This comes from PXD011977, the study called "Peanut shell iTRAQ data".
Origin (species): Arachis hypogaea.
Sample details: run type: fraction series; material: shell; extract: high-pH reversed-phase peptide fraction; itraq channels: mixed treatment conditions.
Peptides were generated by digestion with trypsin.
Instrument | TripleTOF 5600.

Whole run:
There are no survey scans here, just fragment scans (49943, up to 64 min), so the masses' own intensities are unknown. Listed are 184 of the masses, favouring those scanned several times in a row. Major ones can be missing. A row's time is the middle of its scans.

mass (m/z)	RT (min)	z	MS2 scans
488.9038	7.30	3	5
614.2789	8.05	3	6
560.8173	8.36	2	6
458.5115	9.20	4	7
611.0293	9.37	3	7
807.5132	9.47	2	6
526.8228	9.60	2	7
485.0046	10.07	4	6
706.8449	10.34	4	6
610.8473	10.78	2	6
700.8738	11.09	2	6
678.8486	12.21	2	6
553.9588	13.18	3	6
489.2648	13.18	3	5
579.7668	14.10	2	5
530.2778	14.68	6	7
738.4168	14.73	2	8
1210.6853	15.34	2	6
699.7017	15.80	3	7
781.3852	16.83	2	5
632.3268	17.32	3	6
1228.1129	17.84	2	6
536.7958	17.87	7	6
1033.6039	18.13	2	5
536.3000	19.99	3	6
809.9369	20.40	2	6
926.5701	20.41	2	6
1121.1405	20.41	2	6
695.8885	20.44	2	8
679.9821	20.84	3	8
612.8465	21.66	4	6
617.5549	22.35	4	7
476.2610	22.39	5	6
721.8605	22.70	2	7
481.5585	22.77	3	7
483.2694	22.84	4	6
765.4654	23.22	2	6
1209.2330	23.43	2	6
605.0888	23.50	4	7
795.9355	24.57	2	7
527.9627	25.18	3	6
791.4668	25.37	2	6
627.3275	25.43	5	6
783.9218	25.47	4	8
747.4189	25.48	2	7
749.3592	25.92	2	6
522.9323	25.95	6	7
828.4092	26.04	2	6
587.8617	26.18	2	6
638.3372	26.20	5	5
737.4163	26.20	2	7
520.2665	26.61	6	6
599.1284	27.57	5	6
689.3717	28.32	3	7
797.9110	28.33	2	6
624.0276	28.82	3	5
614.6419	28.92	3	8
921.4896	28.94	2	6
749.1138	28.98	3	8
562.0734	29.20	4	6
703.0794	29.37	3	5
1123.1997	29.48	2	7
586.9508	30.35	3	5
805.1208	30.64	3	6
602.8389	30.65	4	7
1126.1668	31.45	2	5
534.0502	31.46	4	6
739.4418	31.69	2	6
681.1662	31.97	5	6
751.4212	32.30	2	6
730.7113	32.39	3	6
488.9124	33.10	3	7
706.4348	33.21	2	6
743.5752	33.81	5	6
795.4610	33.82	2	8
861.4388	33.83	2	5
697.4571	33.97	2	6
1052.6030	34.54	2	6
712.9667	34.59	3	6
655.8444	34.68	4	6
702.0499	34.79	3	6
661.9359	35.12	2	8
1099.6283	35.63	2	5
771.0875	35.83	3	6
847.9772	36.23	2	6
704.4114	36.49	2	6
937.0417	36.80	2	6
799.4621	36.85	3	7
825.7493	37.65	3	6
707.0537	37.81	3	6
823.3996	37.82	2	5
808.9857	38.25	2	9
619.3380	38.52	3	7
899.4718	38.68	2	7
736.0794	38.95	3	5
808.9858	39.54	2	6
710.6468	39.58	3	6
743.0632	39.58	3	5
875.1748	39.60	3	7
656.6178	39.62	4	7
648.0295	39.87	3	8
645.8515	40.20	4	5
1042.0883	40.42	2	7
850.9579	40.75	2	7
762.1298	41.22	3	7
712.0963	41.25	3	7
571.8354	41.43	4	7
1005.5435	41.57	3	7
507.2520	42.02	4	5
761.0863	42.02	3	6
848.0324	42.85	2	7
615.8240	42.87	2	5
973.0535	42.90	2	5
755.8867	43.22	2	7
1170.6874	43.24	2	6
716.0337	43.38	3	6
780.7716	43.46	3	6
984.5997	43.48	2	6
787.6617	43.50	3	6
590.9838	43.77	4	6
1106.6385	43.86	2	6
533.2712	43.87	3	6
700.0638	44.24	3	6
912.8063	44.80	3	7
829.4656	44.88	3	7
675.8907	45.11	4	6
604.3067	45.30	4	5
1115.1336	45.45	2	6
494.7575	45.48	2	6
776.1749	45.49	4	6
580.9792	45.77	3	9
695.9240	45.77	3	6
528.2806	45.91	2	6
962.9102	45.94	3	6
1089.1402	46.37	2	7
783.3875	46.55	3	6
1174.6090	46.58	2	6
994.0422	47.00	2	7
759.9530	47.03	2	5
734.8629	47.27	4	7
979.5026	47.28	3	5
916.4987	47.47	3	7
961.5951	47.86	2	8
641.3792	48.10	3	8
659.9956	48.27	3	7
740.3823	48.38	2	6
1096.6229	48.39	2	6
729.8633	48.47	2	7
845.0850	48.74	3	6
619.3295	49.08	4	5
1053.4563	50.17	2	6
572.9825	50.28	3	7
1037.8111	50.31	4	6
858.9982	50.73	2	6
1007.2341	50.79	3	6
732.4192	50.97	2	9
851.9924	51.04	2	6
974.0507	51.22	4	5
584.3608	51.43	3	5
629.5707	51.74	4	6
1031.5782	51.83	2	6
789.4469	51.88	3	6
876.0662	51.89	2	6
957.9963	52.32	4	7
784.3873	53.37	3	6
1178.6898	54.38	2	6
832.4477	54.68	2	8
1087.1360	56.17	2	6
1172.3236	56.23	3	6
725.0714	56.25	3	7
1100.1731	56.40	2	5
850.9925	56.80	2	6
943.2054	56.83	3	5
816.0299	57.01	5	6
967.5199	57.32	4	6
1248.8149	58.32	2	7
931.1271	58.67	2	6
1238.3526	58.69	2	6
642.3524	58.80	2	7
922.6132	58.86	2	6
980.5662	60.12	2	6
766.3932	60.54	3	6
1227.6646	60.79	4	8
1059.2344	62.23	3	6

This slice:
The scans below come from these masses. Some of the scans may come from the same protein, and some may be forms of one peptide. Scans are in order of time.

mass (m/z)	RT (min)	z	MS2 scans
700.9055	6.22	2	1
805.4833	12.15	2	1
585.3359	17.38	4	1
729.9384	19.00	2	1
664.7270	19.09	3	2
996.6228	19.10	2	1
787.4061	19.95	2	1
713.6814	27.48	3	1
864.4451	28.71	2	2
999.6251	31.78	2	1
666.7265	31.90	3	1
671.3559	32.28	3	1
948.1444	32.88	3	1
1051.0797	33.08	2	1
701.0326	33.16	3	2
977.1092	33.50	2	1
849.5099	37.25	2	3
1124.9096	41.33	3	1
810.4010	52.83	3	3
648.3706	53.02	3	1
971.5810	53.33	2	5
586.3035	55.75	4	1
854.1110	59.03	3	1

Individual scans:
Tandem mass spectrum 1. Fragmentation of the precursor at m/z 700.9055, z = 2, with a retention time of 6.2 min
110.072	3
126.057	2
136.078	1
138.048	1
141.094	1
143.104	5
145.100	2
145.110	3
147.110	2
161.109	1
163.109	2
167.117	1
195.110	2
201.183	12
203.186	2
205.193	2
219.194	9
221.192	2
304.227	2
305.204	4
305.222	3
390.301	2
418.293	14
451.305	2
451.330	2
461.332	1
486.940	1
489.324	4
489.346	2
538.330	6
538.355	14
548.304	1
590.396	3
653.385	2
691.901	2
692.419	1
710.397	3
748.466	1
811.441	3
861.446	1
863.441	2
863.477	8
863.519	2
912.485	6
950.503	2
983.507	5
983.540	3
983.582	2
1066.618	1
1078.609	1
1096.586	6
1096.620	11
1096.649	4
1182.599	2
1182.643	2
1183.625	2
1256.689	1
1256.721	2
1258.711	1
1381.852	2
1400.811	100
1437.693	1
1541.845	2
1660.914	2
Interpreted peaks: 538.355 [y2 +SK[+304.2054]]; 653.385 [y3 +N[+0.9840]]; 710.397 [y4 +G]; 811.441 [y5 +T]; 912.485 [y6 +T]; 983.540 [y7 +A]; 418.293 [b1 +[+304.2054]-L]; 489.324 [b2 +A]; 863.477 [b6]; 950.503 [b7 +S]; 390.301 [a1]; 461.332 [a2]; 691.901 [precursor-18^2]; 1400.811 [precursor]
Interpretation: [+304.2054]-LATTGN[+0.9840]SK[+304.2054]
Chance of being right: 99%
Other contenders: none found
From: Uncharacterized protein (Ahy_B05g074262, A0A444YYD4)

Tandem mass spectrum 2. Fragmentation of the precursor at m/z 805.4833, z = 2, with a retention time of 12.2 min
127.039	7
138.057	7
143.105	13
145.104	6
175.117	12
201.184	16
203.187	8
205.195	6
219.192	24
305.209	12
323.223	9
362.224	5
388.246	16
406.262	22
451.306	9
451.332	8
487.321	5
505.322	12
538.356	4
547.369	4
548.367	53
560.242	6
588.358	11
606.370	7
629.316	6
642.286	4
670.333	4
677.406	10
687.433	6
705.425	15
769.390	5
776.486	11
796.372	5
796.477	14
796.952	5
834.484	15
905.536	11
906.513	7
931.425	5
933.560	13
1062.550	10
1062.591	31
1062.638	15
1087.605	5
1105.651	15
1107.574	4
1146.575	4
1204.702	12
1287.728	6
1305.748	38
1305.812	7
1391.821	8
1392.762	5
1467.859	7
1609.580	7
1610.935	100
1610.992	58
Interpreted peaks: 548.367 [y2 +PK[+304.2054]]; 677.406 [y3 +E]; 776.486 [y4 +V]; 905.536 [y5 +E]; 1105.651 [y7 +TV]; 1204.702 [y8 +V]; 406.262 [b1 +[+304.2054]-T]; 505.322 [b2 +V]; 606.370 [b3 +T]; 834.484 [b5 +VE]; 933.560 [b6 +V]; 1062.591 [b7 +E]; 1087.605 [y7-18]; 487.321 [b2-18]; 588.358 [b3-18]; 687.433 [b4-18]; 796.477 [precursor-18^2]; 796.952 [precursor-17^2]; 305.209 [intact tag]
Interpretation: [+304.2054]-TVTVEVEPK[+304.2054]
Chance of being right: 99%
Other contenders: none found
From: PPM-type phosphatase domain-containing protein (Ahy_B05g075247, A0A444Z0V3)

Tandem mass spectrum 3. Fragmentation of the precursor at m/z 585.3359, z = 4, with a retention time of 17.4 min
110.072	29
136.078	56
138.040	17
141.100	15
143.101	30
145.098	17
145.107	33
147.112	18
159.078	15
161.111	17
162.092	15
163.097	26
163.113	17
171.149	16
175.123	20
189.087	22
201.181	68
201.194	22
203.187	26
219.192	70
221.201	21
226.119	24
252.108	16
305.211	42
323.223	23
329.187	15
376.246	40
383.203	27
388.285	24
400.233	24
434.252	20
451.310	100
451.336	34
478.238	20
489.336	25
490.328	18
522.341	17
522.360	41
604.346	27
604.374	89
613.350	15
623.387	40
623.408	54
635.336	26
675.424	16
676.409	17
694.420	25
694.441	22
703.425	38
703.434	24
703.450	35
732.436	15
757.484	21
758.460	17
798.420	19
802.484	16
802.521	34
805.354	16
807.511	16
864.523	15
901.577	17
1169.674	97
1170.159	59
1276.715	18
Interpreted peaks: 400.233 [y3 +PQR]; 613.350 [y7^2]; 376.246 [b1 +[+304.2054]-A]; 489.336 [b2 +I]; 1276.715 [b8]; 383.203 [y3-17]; 1169.674 [precursor^2]; 136.078 [imm. Y]; 305.211 [intact tag]
Interpretation: [+304.2054]-AIERPELYVMK[+304.2054]PQR
Chance of being right: 45%
Other contenders: anything else, 55%
From: Glutathione synthetase (Ahy_A06g027428, A0A445CNM9), if the peptide is right

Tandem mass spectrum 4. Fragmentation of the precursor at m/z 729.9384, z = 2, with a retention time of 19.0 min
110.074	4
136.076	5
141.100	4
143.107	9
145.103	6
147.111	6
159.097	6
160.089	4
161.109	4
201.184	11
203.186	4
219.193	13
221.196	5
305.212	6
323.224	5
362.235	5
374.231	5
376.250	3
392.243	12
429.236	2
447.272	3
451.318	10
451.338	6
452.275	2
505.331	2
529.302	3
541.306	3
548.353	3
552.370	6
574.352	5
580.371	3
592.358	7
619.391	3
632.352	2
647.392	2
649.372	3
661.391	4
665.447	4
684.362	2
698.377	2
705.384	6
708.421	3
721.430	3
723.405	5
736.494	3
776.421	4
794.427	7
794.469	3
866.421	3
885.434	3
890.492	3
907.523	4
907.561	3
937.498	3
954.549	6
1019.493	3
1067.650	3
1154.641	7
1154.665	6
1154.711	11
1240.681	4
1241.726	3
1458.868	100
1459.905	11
Interpreted peaks: 451.318 [y1 +K[+304.2054]]; 552.370 [y2 +T]; 665.447 [y3 +L]; 736.494 [y4 +A]; 954.549 [y6 +SM]; 1067.650 [y7 +L]; 392.243 [b1 +[+304.2054]-S]; 505.331 [b2 +L]; 592.358 [b3 +S]; 723.405 [b4 +M]; 794.427 [b5 +A]; 907.523 [b6 +L]; 574.352 [b3-18]; 705.384 [b4-18]; 776.421 [b5-18]; 721.430 [precursor-17^2]; 305.212 [intact tag]
Interpretation: [+304.2054]-SLSMALTK[+304.2054]
Chance of being right: 99%
Other contenders: none found
From: Dihydrolipoamide acetyltransferase component of pyruvate dehydrogenase complex (Ahy_B01g055632, A0A445AWR5)

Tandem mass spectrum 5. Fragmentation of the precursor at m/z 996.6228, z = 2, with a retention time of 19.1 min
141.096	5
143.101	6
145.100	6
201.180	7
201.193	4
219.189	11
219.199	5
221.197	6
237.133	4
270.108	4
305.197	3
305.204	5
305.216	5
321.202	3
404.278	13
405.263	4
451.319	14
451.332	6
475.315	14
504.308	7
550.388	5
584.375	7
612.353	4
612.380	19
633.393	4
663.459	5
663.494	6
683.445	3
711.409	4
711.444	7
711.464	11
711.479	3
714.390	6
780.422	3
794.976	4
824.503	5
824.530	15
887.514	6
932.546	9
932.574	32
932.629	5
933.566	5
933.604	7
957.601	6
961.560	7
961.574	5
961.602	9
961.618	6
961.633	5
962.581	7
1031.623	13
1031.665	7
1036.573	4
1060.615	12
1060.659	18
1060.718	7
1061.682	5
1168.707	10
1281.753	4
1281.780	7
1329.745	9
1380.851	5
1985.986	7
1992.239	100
Interpreted peaks: 451.319 [y1 +K[+304.2054]]; 550.388 [y2 +V]; 663.459 [y3 +I]; 932.574 [y6 +PGD]; 1031.623 [y7 +V]; 1168.707 [y8 +H]; 1281.780 [y9 +L]; 1380.851 [y10 +V]; 794.976 [y12^2 +AH]; 404.278 [b1 +[+304.2054]-V]; 475.315 [b2 +A]; 612.380 [b3 +H]; 711.444 [b4 +V]; 824.530 [b5 +L]; 961.602 [b6 +H]; 1060.659 [b7 +V]; 1329.745 [b10 +PGD]; 584.375 [a3]; 270.108 [internal PGD]
Interpretation: [+304.2054]-VAHVLHVPGDIVK[+304.2054]
Chance of being right: 99%
Other contenders: none found
From: Dihydrolipoamide acetyltransferase component of pyruvate dehydrogenase complex (Ahy_B01g055632, A0A445AWR5)

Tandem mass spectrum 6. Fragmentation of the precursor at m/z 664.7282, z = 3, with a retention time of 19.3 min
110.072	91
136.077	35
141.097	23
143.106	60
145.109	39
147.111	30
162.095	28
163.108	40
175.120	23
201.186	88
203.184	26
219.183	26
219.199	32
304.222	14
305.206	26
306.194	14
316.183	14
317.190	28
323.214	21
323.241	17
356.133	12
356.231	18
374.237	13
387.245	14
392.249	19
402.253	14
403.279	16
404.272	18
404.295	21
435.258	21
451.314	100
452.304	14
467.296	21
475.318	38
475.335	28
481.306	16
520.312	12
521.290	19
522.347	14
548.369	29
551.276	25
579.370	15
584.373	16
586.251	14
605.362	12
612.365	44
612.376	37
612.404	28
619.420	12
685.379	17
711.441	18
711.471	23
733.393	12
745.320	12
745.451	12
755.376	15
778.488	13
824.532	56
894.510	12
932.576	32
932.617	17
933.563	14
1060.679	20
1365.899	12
Same neutral mass as scan 5, in a different charge state and at about the same time. The peaks in common include scan 5's b2, b3, b4, b5, y1 and y6.
Interpreted peaks: 451.314 [y1 +K[+304.2054]]; 778.488 [y4 +DIV]; 932.576 [y6 +PG]; 475.318 [b2 +[+304.2054]-VA]; 612.376 [b3 +H]; 711.441 [b4 +V]; 356.231 [b4^2]; 824.532 [b5 +L]; 481.306 [b6^2 +H]; 579.370 [b8^2 +VP]; 584.373 [a3]; 110.072 [imm. H]
Interpretation: [+304.2054]-VAHVLHVPGDIVK[+304.2054]
Chance of being right: 99%
Other contenders: none found
From: Dihydrolipoamide acetyltransferase component of pyruvate dehydrogenase complex (Ahy_B01g055632, A0A445AWR5)

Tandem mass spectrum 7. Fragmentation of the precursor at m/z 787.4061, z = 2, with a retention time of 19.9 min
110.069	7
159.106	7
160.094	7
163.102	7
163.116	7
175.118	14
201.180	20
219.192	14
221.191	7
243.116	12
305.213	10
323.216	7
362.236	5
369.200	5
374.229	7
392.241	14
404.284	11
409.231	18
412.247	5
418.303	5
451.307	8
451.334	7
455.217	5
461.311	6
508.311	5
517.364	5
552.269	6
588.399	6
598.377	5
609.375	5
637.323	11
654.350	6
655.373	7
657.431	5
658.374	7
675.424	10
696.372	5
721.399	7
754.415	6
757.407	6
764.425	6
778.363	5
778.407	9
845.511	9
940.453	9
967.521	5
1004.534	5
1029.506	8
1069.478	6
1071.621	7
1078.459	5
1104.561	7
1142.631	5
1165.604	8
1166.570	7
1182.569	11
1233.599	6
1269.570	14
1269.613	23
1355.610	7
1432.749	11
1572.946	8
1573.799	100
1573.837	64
Interpreted peaks: 175.118 [y1 +R]; 637.323 [y5]; 940.453 [y8 +SSE]; 1069.478 [y9 +E]; 1182.569 [y10 +I]; 392.241 [b1 +[+304.2054]-S]; 721.399 [b4 +IES]; 1165.604 [b8]; 778.407 [precursor-18^2]; 1573.799 [precursor]; 305.213 [intact tag]
Interpretation: [+304.2054]-SIESSELDFSR
Chance of being right: 90%
Other contenders: none found
From: W2 domain-containing protein (Ahy_A09g043915, A0A445BJG7)

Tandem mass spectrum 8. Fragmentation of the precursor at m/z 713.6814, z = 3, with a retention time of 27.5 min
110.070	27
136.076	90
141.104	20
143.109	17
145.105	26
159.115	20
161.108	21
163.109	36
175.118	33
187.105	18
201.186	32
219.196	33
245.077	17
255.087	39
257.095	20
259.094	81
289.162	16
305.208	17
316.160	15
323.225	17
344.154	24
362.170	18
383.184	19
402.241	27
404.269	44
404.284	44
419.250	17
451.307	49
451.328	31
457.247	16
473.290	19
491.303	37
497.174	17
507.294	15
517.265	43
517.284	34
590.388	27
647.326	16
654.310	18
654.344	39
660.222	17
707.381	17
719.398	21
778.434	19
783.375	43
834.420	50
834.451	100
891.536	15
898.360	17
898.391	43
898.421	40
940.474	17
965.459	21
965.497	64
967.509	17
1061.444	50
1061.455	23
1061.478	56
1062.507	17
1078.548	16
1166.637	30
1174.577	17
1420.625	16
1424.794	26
Interpreted peaks: 175.118 [y1 +R]; 289.162 [y2 +N]; 402.241 [y3 +I]; 517.265 [y4 +D]; 654.344 [y5 +H]; 783.375 [y6 +E]; 898.391 [y7 +D]; 1061.455 [y8 +Y]; 1420.625 [y11 +DML]; 404.284 [b1 +[+304.2054]-V]; 491.303 [b2 +S]; 590.388 [b3 +V]; 834.451 [b5 +ED]; 965.497 [b6 +M]; 383.184 [y6-18^2]; 110.070 [imm. H]; 136.076 [imm. Y]
Interpretation: [+304.2054]-VSVEDMLYDEHDINR
Chance of being right: 99%
Other contenders: none found
From: Cleavage and polyadenylation specificity factor subunit 3-I (Ahy_A07g034539, A0A445CC43)

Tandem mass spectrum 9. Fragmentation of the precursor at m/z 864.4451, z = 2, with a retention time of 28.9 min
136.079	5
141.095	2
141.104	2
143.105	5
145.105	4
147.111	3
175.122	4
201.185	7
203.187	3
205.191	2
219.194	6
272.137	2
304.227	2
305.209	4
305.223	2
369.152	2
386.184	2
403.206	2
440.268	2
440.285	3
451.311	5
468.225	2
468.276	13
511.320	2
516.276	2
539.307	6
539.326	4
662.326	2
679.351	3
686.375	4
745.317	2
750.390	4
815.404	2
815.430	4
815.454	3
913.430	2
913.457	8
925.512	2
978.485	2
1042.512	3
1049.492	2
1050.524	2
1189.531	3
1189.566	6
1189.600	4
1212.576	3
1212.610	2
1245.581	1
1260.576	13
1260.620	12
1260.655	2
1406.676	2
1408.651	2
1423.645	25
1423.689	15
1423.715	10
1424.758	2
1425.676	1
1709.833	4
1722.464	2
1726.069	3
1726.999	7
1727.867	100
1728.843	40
Interpreted peaks: 175.122 [y1 +R]; 403.206 [y3 +NN]; 679.351 [y5 +YL]; 750.390 [y6 +A]; 913.457 [y7 +Y]; 1042.512 [y8 +E]; 1189.566 [y9 +F]; 1260.620 [y10 +A]; 468.276 [b1 +[+304.2054]-Y]; 539.307 [b2 +A]; 686.375 [b3 +F]; 815.430 [b4 +E]; 978.485 [b5 +Y]; 1212.576 [b7 +AY]; 272.137 [y2-17]; 386.184 [y3-17]; 662.326 [y5-17]; 440.285 [a1]; 511.320 [a2]; 1727.867 [precursor]
Interpretation: [+304.2054]-YAFEYAYLNNR
Chance of being right: 99%
Other contenders: none found
From: Isopropylmalate dehydrogenase-like domain-containing protein (Ahy_B07g088947, A0A444YFZ8)

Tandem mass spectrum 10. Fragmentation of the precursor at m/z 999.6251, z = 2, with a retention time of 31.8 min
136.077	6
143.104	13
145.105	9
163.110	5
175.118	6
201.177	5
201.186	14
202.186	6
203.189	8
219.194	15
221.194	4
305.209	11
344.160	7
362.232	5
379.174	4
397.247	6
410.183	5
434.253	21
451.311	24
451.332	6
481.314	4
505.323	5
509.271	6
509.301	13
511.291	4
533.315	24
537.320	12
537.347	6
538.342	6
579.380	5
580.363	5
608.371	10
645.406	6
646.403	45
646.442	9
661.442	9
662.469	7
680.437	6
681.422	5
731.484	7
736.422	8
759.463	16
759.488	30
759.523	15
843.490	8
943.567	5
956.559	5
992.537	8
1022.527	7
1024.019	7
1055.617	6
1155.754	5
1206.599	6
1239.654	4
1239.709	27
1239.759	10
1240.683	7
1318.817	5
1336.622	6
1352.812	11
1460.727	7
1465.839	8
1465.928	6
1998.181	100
Interpreted peaks: 451.311 [y1 +K[+304.2054]]; 579.380 [y2 +Q]; 680.437 [y3 +T]; 843.490 [y4 +Y]; 956.559 [y5 +I]; 1055.617 [y6 +V]; 1239.709 [y8 +PS]; 1352.812 [y9 +L]; 434.253 [b1 +[+304.2054]-E]; 533.315 [b2 +V]; 646.403 [b3 +I]; 759.488 [b4 +L]; 943.567 [b6 +PS]; 1318.817 [b9 +VIY]; 505.323 [a2]; 136.077 [imm. Y]; 305.209 [intact tag]
Interpretation: [+304.2054]-EVILPSVIYTQK[+304.2054]
Chance of being right: 99%
Other contenders: none found
From: W2 domain-containing protein (Ahy_A09g043915, A0A445BJG7)

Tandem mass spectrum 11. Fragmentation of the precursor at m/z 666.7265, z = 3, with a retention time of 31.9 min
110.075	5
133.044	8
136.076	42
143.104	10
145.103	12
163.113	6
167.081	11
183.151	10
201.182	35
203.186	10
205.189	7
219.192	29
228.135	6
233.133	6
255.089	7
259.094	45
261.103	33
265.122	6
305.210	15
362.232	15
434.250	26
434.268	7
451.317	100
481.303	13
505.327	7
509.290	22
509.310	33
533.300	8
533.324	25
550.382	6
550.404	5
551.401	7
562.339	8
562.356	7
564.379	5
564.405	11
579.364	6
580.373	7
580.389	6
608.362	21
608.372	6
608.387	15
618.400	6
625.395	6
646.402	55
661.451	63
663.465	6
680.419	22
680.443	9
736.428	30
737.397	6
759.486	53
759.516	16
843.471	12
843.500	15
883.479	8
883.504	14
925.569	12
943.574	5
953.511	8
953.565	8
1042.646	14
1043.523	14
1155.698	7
Same neutral mass as scan 10, at another charge and at about the same time. The peaks in common include scan 10's b1, b2, b3, b4, b6, y1 and y4.
Interpreted peaks: 451.317 [y1 +K[+304.2054]]; 680.419 [y3 +TQ]; 843.500 [y4 +Y]; 434.250 [b1 +[+304.2054]-E]; 533.324 [b2 +V]; 646.402 [b3 +I]; 759.486 [b4 +L]; 943.574 [b6 +PS]; 1042.646 [b7 +V]; 562.356 [y2-17]; 925.569 [b6-18]; 505.327 [a2]; 136.076 [imm. Y]; 305.210 [intact tag]
Interpretation: [+304.2054]-EVILPSVIYTQK[+304.2054]
Chance of being right: 99%
Other contenders: none found
From: W2 domain-containing protein (Ahy_A09g043915, A0A445BJG7)

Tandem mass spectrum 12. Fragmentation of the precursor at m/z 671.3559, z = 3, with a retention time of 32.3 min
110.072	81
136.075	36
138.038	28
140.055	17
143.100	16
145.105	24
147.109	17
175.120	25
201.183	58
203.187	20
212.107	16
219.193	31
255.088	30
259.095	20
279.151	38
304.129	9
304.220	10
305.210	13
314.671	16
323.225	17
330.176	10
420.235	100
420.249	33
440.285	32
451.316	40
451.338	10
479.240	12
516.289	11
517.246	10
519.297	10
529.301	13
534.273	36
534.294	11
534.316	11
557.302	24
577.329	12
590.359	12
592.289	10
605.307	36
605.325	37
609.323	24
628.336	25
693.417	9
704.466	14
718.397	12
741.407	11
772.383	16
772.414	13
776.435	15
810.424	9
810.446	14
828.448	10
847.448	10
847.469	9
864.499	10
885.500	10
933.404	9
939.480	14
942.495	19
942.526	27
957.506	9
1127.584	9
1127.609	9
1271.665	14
Interpreted peaks: 175.120 [y1 +R]; 609.323 [y5]; 885.500 [y7 +IY]; 942.495 [y8 +G]; 1271.665 [y11 +SEL]; 420.235 [b1 +[+304.2054]-D]; 557.302 [b2 +H]; 279.151 [b2^2]; 628.336 [b3 +A]; 314.671 [b3^2]; 741.407 [b4 +I]; 828.448 [b5 +S]; 957.506 [b6 +E]; 1127.609 [b8 +LG]; 534.294 [y4-18]; 519.297 [y9-18^2]; 810.446 [b5-18]; 939.480 [b6-18]; 772.414 [b12-18^2]; 529.301 [a2]; 110.072 [imm. H]; 136.075 [imm. Y]; 305.210 [intact tag]
Interpretation: [+304.2054]-DHAISELGIYGTYLR
Chance of being right: 99%
Other contenders: none found
From: Glutathione synthetase (Ahy_A06g027428, A0A445CNM9)

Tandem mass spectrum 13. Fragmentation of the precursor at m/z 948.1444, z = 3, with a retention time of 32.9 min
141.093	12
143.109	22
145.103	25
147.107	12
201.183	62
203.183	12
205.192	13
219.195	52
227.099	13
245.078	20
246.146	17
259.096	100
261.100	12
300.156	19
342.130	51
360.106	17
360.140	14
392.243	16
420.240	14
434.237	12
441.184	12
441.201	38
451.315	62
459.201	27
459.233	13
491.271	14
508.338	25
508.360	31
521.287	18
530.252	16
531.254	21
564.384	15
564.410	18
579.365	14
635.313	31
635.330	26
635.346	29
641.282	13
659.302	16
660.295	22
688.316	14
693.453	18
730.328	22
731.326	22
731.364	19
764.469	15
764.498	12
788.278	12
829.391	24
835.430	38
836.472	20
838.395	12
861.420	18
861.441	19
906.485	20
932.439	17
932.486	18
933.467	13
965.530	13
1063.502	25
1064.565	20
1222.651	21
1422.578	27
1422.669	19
Interpreted peaks: 451.315 [y1 +K[+304.2054]]; 564.410 [y2 +I]; 693.453 [y3 +E]; 764.469 [y4 +A]; 1222.651 [y8]; 392.243 [b1 +[+304.2054]-S]; 521.287 [b2 +E]; 635.330 [b3 +N]; 861.420 [b5 +PE]; 1063.502 [b7 +AM]; 1422.578 [b10 +DED]
Interpretation: [+304.2054]-SENPEAMDEDVVDDEVAEIK[+304.2054]
Chance of being right: 99%
Other contenders: none found
From: Cell division cycle protein 48 (Ahy_A08g039356, A0A445BWH0)

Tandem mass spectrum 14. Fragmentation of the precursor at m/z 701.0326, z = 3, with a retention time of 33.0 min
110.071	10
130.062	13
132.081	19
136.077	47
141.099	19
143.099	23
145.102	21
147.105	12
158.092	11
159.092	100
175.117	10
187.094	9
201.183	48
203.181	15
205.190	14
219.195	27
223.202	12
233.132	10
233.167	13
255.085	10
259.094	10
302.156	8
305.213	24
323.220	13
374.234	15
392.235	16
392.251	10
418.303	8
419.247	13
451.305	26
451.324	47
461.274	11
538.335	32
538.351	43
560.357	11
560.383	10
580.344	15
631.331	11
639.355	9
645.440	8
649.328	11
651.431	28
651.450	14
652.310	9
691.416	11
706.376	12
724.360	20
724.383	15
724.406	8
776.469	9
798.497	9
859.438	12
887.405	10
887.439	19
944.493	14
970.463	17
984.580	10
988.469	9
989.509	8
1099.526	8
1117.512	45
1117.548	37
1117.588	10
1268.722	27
Interpreted peaks: 451.324 [y1 +K[+304.2054]]; 538.351 [y2 +S]; 651.431 [y3 +L]; 798.497 [y4 +F]; 984.580 [y5 +W]; 392.251 [b1 +[+304.2054]-S]; 724.383 [b5]; 887.439 [b6 +Y]; 988.469 [b7 +T]; 1117.548 [b8 +E]; 461.274 [b2-18]; 706.376 [b5-18]; 970.463 [b7-18]; 1099.526 [b8-18]; 136.077 [imm. Y]; 159.092 [imm. W]; 305.213 [intact tag]
Interpretation: [+304.2054]-SSSTGYTEWFLSK[+304.2054]
Chance of being right: 99%
Other contenders: none found
From: Protein kinase domain-containing protein (Ahy_A06g030454, A0A445CW92)

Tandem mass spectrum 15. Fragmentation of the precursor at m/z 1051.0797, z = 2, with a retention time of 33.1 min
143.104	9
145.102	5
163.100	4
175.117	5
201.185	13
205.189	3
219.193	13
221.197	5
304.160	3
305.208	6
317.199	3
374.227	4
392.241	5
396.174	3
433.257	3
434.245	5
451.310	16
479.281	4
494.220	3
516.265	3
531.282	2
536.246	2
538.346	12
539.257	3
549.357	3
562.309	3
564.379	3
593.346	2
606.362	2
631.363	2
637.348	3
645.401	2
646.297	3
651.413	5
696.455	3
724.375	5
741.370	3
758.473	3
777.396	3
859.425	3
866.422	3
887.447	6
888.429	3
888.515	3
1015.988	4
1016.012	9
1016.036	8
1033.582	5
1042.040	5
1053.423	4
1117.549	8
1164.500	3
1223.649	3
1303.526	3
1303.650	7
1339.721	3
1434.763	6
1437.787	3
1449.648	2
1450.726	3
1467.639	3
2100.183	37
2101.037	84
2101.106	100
The same neutral mass as scan 14, in a different charge state and at about the same time. The peaks in common include scan 14's b1, b5, b6, b8 and y2.
Interpreted peaks: 451.310 [y1 +K[+304.2054]]; 538.346 [y2 +S]; 1434.763 [y9]; 392.241 [b1 +[+304.2054]-S]; 479.281 [b2 +S]; 724.375 [b5 +STG]; 887.447 [b6 +Y]; 1117.549 [b8 +TE]; 1042.040 [precursor-18^2]; 2101.106 [precursor]
Interpretation: [+304.2054]-SSSTGYTEWFLSK[+304.2054]
Chance of being right: 90%
Other contenders: none found
From: Protein kinase domain-containing protein (Ahy_A06g030454, A0A445CW92)

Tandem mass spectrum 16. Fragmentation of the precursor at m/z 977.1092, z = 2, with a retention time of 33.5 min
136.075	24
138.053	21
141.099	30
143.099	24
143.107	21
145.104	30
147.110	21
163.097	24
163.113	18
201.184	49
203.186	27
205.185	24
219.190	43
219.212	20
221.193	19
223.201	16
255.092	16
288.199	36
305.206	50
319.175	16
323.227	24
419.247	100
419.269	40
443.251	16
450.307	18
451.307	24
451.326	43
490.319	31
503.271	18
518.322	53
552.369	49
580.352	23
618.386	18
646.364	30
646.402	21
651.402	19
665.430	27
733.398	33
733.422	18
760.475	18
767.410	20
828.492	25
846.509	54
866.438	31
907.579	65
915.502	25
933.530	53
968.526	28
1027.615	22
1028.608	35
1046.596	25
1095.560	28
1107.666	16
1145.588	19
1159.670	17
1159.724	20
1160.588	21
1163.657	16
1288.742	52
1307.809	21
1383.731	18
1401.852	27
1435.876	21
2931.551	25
Interpreted peaks: 451.326 [y1 +K[+304.2054]]; 552.369 [y2 +T]; 907.579 [y5 +LEI]; 1307.809 [y9]; 1435.876 [y10 +Q]; 518.322 [b2 +[+304.2054]-NV]; 733.422 [b4 +QS]; 846.509 [b5 +L]; 933.530 [b6 +S]; 1046.596 [b7 +I]; 1288.742 [b9 +LE]; 1401.852 [b10 +I]; 828.492 [b5-18]; 1028.608 [b7-18]; 618.386 [a3]; 443.251 [internal SILE]
Interpretation: [+304.2054]-NVQSLSILEITK[+304.2054]
Chance of being right: 99%
Other contenders: none found
From: Dihydrolipoamide acetyltransferase component of pyruvate dehydrogenase complex (Ahy_B01g055632, A0A445AWR5)

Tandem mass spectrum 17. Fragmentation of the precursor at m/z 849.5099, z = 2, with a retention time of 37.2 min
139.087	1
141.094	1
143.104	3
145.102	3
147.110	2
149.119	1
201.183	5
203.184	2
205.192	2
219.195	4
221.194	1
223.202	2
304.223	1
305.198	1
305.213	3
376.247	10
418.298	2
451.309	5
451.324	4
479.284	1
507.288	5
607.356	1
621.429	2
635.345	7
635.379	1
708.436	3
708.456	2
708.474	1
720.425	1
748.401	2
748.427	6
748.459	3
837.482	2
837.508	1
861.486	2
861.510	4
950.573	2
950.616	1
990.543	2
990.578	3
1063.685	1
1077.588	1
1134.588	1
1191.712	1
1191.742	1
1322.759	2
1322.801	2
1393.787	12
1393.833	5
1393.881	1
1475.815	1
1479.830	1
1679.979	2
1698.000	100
Interpreted peaks: 451.324 [y1 +K[+304.2054]]; 621.429 [y3 +GL]; 708.456 [y4 +S]; 837.508 [y5 +E]; 950.573 [y6 +L]; 1063.685 [y7 +L]; 1191.712 [y8 +Q]; 1322.759 [y9 +M]; 376.247 [b1 +[+304.2054]-A]; 507.288 [b2 +M]; 635.345 [b3 +Q]; 748.427 [b4 +L]; 861.510 [b5 +L]; 990.543 [b6 +E]; 1077.588 [b7 +S]; 607.356 [a3]; 1698.000 [precursor]; 305.213 [intact tag]
Interpretation: [+304.2054]-AMQLLESGLK[+304.2054]
Chance of being right: 99%
Other contenders: none found
From: 60S ribosomal protein L11 (Ahy_B10g100608, A0A444WXD7)

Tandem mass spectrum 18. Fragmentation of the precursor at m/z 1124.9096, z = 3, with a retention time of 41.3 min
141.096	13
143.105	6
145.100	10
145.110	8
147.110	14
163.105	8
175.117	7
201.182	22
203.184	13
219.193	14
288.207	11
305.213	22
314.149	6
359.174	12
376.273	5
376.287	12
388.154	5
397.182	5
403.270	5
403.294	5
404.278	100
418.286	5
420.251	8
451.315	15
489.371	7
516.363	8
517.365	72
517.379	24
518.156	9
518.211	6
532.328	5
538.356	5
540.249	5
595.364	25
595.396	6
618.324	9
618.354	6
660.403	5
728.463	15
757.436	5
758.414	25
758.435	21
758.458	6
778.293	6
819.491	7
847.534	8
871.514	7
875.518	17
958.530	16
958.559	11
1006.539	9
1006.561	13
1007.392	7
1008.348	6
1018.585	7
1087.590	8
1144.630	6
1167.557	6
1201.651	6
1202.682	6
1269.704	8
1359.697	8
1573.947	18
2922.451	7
Interpreted peaks: 451.315 [y1 +K[+304.2054]]; 538.356 [y2 +S]; 595.364 [y3 +G]; 758.435 [y4 +Y]; 871.514 [y5 +I]; 958.559 [y6 +S]; 1087.590 [y7 +E]; 1144.630 [y8 +G]; 1201.651 [y9 +G]; 1359.697 [y11 +GT]; 404.278 [b1 +[+304.2054]-V]; 517.365 [b2 +I]; 728.463 [b4 +PN]; 875.518 [b5 +F]; 1006.561 [b6 +M]; 376.287 [a1]; 489.371 [a2]; 847.534 [a5]; 305.213 [intact tag]
Interpretation: [+304.2054]-VIPNFMC[+57.0215]QGGDFTAGNGTGGESIYGSK[+304.2054]
Chance of being right: 99%
Other contenders: none found
From: Peptidyl-prolyl cis-trans isomerase (Ahy_B09g098848, A0A444XS96)

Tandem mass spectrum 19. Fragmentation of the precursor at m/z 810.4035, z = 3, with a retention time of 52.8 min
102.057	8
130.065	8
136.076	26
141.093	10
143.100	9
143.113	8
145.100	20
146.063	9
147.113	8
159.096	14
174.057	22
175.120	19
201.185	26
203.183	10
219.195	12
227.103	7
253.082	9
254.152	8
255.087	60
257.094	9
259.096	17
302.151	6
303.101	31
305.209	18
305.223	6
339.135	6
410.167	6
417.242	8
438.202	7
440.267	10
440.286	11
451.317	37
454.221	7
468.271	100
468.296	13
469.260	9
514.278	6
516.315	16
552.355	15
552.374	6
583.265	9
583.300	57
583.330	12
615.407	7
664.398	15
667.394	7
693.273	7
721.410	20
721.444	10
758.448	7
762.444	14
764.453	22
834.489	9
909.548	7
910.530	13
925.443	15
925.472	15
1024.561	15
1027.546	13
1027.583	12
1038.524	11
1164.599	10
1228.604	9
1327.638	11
Interpreted peaks: 175.120 [y1 +R]; 417.242 [y3 +LE]; 516.315 [y4 +V]; 762.444 [y6 +FV]; 1024.561 [y8 +DF]; 1228.604 [y10 +GM[+15.9949]]; 468.271 [b1 +[+304.2054]-Y]; 583.300 [b2 +D]; 925.443 [b6]; 1038.524 [b7 +I]; 1164.599 [y10-64]; 440.286 [a1]; 410.167 [internal DFF]; 136.076 [imm. Y]; 305.209 [intact tag]
Interpretation: [+304.2054]-YDPSTGIYGM[+15.9949]DFFVVLER
Chance of being right: 99%
Other contenders: none found
From: 60S ribosomal protein L11 (Ahy_B10g100608, A0A444WXD7)

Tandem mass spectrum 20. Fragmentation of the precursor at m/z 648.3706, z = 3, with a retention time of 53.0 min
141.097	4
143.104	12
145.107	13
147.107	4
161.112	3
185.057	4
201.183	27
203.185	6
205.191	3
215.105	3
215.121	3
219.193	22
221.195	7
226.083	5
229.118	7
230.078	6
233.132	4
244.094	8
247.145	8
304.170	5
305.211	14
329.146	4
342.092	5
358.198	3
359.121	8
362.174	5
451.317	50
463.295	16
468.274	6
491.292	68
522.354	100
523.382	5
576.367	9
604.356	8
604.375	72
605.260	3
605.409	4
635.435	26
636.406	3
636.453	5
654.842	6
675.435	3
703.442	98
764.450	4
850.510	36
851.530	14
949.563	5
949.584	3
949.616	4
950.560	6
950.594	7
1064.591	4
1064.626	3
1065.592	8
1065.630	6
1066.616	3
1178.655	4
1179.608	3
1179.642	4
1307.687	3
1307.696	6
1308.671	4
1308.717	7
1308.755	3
Interpreted peaks: 451.317 [y1 +K[+304.2054]]; 522.354 [y2 +A]; 635.435 [y3 +I]; 491.292 [b1 +[+304.2054]-W]; 604.375 [b2 +I]; 703.442 [b3 +V]; 850.510 [b4 +F]; 949.584 [b5 +V]; 1179.642 [b7 +DN[+0.9840]]; 1308.671 [b8 +E]; 463.295 [a1]; 247.145 [internal VF]; 305.211 [intact tag]
Interpretation: [+304.2054]-WIVFVDN[+0.9840]EIAK[+304.2054]
Chance of being right: 60%
Other contenders: [+304.2054]-WIVFVDNEIAK[+304.2054] at M+1, 5%; anything else, 35%
A deamidated peptide is hard to tell from a heavier isotope of the unmodified one.
From: Uncharacterized protein (Ahy_B05g074262, A0A444YYD4), if the peptide is right

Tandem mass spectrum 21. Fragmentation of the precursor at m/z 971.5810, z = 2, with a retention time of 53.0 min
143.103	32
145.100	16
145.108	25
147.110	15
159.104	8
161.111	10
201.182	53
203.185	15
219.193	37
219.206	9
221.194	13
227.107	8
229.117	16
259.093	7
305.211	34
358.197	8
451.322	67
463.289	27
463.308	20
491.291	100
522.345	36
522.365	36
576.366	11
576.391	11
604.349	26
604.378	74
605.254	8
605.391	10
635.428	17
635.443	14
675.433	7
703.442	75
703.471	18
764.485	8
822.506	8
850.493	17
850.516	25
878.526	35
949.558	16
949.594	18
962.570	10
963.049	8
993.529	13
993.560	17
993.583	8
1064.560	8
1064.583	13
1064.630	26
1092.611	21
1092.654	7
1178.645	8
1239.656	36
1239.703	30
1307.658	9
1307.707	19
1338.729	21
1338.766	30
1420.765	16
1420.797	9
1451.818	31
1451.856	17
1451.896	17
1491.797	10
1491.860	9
Interpreted peaks: 451.322 [y1 +K[+304.2054]]; 522.365 [y2 +A]; 635.443 [y3 +I]; 764.485 [y4 +E]; 878.526 [y5 +N]; 993.560 [y6 +D]; 1092.611 [y7 +V]; 1239.703 [y8 +F]; 1338.766 [y9 +V]; 1451.856 [y10 +I]; 491.291 [b1 +[+304.2054]-W]; 604.378 [b2 +I]; 703.442 [b3 +V]; 850.516 [b4 +F]; 949.594 [b5 +V]; 1178.645 [b7 +DN]; 1307.707 [b8 +E]; 1420.765 [b9 +I]; 1491.797 [b10 +A]; 463.289 [a1]; 576.391 [a2]; 962.570 [precursor-18^2]; 963.049 [precursor-17^2]; 305.211 [intact tag]
Interpretation: [+304.2054]-WIVFVDNEIAK[+304.2054]
Chance of being right: 99%
Other contenders: none found
From: Uncharacterized protein (Ahy_B05g074262, A0A444YYD4)

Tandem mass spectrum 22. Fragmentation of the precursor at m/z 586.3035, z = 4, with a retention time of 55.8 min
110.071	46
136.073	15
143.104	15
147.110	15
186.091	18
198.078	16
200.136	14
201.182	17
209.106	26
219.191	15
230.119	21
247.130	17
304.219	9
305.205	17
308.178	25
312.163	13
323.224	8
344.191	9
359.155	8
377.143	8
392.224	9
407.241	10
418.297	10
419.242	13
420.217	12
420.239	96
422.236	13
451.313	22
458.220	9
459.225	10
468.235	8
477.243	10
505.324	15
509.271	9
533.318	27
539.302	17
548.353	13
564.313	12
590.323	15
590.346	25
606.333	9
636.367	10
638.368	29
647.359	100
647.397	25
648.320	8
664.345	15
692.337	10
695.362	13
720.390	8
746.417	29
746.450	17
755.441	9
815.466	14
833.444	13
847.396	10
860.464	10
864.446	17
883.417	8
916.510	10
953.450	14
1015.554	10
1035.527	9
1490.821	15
Interpreted peaks: 247.130 [y2 +LD]; 590.323 [y11^2]; 420.239 [b1 +[+304.2054]-D]; 533.318 [b2 +L]; 590.346 [b3 +G]; 647.359 [b4 +G]; 746.450 [b5 +V]; 1490.821 [b12]; 815.466 [b6-18]; 916.510 [b7-18]; 505.324 [a2]; 359.155 [internal TQE]; 407.241 [internal VVHA]; 110.071 [imm. H]
Interpretation: [+304.2054]-DLGGVSTTQEVVHAVIANLD
Chance of being right: 90%
Other contenders: none found
From: Isopropylmalate dehydrogenase-like domain-containing protein (Ahy_B07g088947, A0A444YFZ8)

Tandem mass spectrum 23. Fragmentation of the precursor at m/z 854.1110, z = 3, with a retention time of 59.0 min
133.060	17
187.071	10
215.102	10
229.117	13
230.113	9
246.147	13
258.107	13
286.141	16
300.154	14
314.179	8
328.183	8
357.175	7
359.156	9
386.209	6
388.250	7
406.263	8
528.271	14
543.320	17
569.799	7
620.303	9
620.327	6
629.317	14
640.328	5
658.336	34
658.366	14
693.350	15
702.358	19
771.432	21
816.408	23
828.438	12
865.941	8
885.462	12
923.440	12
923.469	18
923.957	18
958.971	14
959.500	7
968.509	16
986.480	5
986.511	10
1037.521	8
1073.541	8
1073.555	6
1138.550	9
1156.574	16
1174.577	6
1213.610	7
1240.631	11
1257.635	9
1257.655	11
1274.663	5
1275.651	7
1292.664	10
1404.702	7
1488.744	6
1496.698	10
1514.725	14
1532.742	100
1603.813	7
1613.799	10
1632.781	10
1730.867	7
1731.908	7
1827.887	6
Interpreted peaks: 133.060 [y1 +N]; 246.147 [y2 +L]; 406.263 [b1 +[+304.2054]-T]; 543.320 [b2 +H]; 658.336 [b3 +D]; 771.432 [b4 +L]; 828.438 [b5 +G]; 885.462 [b6 +G]; 986.511 [b7 +T]; 1073.555 [b8 +S]; 1174.577 [b9 +T]; 1275.651 [b10 +T]; 702.358 [b11^2 +Q]; 1532.742 [b12 +E]; 816.408 [b13^2 +V]; 1730.867 [b14 +V]; 865.941 [b14^2]; 923.469 [b15^2 +D]; 958.971 [b16^2 +A]; 229.117 [y2-17]; 300.154 [y3-17]; 528.271 [y5-17]; 640.328 [b3-18]; 968.509 [b7-18]; 1156.574 [b9-18]; 1257.635 [b10-18]; 629.317 [b10-18^2]; 693.350 [b11-18^2]; 1514.725 [b12-18]; 1613.799 [b13-18]; 1827.887 [b15-18]; 187.071 [internal DA]; 215.102 [internal VD]; 230.113 [internal TQ]; 258.107 [internal QE]; 286.141 [internal DLG]; 328.183 [internal EVV]; 357.175 [internal QEV]; 359.156 [internal TQE]
Interpretation: [+304.2054]-THDLGGTSTTQEVVDAVLDALN
Chance of being right: 99%
Other contenders: none found
From: a variant or close relative of Isopropylmalate dehydrogenase-like domain-containing protein (Ahy_B07g088947, A0A444YFZ8)

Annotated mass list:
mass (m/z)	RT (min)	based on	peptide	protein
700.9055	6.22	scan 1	[+304.2054]-LATTGN[+0.9840]SK[+304.2054]	Uncharacterized protein (A0A444YYD4)
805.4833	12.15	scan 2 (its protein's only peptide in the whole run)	[+304.2054]-TVTVEVEPK[+304.2054]	PPM-type phosphatase domain-containing protein (A0A444Z0V3) (rests on one peptide)
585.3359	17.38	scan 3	[+304.2054]-AIERPELYVMK[+304.2054]PQR (only a guess)	Glutathione synthetase (A0A445CNM9), if the peptide is right
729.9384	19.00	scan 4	[+304.2054]-SLSMALTK[+304.2054]	Dihydrolipoamide acetyltransferase component of pyruvate dehydrogenase complex (A0A445AWR5)
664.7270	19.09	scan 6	[+304.2054]-VAHVLHVPGDIVK[+304.2054]	Dihydrolipoamide acetyltransferase component of pyruvate dehydrogenase complex (A0A445AWR5)
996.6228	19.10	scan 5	[+304.2054]-VAHVLHVPGDIVK[+304.2054]	Dihydrolipoamide acetyltransferase component of pyruvate dehydrogenase complex (A0A445AWR5)
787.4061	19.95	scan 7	[+304.2054]-SIESSELDFSR	W2 domain-containing protein (A0A445BJG7)
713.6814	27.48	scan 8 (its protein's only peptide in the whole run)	[+304.2054]-VSVEDMLYDEHDINR	Cleavage and polyadenylation specificity factor subunit 3-I (A0A445CC43) (rests on one peptide)
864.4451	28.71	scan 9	[+304.2054]-YAFEYAYLNNR	Isopropylmalate dehydrogenase-like domain-containing protein (A0A444YFZ8)
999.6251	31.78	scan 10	[+304.2054]-EVILPSVIYTQK[+304.2054]	W2 domain-containing protein (A0A445BJG7)
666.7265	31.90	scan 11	[+304.2054]-EVILPSVIYTQK[+304.2054]	W2 domain-containing protein (A0A445BJG7)
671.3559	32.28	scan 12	[+304.2054]-DHAISELGIYGTYLR	Glutathione synthetase (A0A445CNM9)
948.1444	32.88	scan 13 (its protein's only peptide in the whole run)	[+304.2054]-SENPEAMDEDVVDDEVAEIK[+304.2054]	Cell division cycle protein 48 (A0A445BWH0) (rests on one peptide)
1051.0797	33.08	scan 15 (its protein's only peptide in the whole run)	[+304.2054]-SSSTGYTEWFLSK[+304.2054]	Protein kinase domain-containing protein (A0A445CW92) (rests on one peptide)
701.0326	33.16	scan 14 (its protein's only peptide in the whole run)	[+304.2054]-SSSTGYTEWFLSK[+304.2054]	Protein kinase domain-containing protein (A0A445CW92) (rests on one peptide)
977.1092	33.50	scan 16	[+304.2054]-NVQSLSILEITK[+304.2054]	Dihydrolipoamide acetyltransferase component of pyruvate dehydrogenase complex (A0A445AWR5)
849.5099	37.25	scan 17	[+304.2054]-AMQLLESGLK[+304.2054]	60S ribosomal protein L11 (A0A444WXD7)
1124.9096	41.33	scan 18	[+304.2054]-VIPNFMC[+57.0215]QGGDFTAGNGTGGESIYGSK[+304.2054]	Peptidyl-prolyl cis-trans isomerase (A0A444XS96)
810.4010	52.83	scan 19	[+304.2054]-YDPSTGIYGM[+15.9949]DFFVVLER	60S ribosomal protein L11 (A0A444WXD7)
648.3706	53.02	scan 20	[+304.2054]-WIVFVDN[+0.9840]EIAK[+304.2054] (uncertain)	Uncharacterized protein (A0A444YYD4), if the peptide is right
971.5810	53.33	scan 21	[+304.2054]-WIVFVDNEIAK[+304.2054]	Uncharacterized protein (A0A444YYD4)
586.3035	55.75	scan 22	[+304.2054]-DLGGVSTTQEVVHAVIANLD	Isopropylmalate dehydrogenase-like domain-containing protein (A0A444YFZ8)
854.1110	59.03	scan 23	[+304.2054]-THDLGGTSTTQEVVDAVLDALN	a variant or close relative of Isopropylmalate dehydrogenase-like domain-containing protein (A0A444YFZ8)

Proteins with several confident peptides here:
- Scans 1 and 21: 2 peptides of Uncharacterized protein (Ahy_B05g074262, A0A444YYD4). These scans cover residues 52-59 and 111-121 of its 359 residues. Scan 20 may belong here too.
- Scans 4, 5, 6 and 16: 3 peptides of Dihydrolipoamide acetyltransferase component of pyruvate dehydrogenase complex (Ahy_B01g055632, A0A445AWR5). These scans cover residues 134-146, 353-360 and 400-411 of its 521 residues.
- Scans 7, 10 and 11: 2 peptides of W2 domain-containing protein (Ahy_A09g043915, A0A445BJG7). These scans cover residues 51-61 and 101-112 of its 411 residues.
- Scans 9, 22 and 23: 3 peptides of Isopropylmalate dehydrogenase-like domain-containing protein (Ahy_B07g088947, A0A444YFZ8) or of its close relatives.
- Scans 17 and 19: 2 peptides of 60S ribosomal protein L11 (Ahy_B10g100608, A0A444WXD7). These scans cover residues 146-155 and 186-203 of its 250 residues.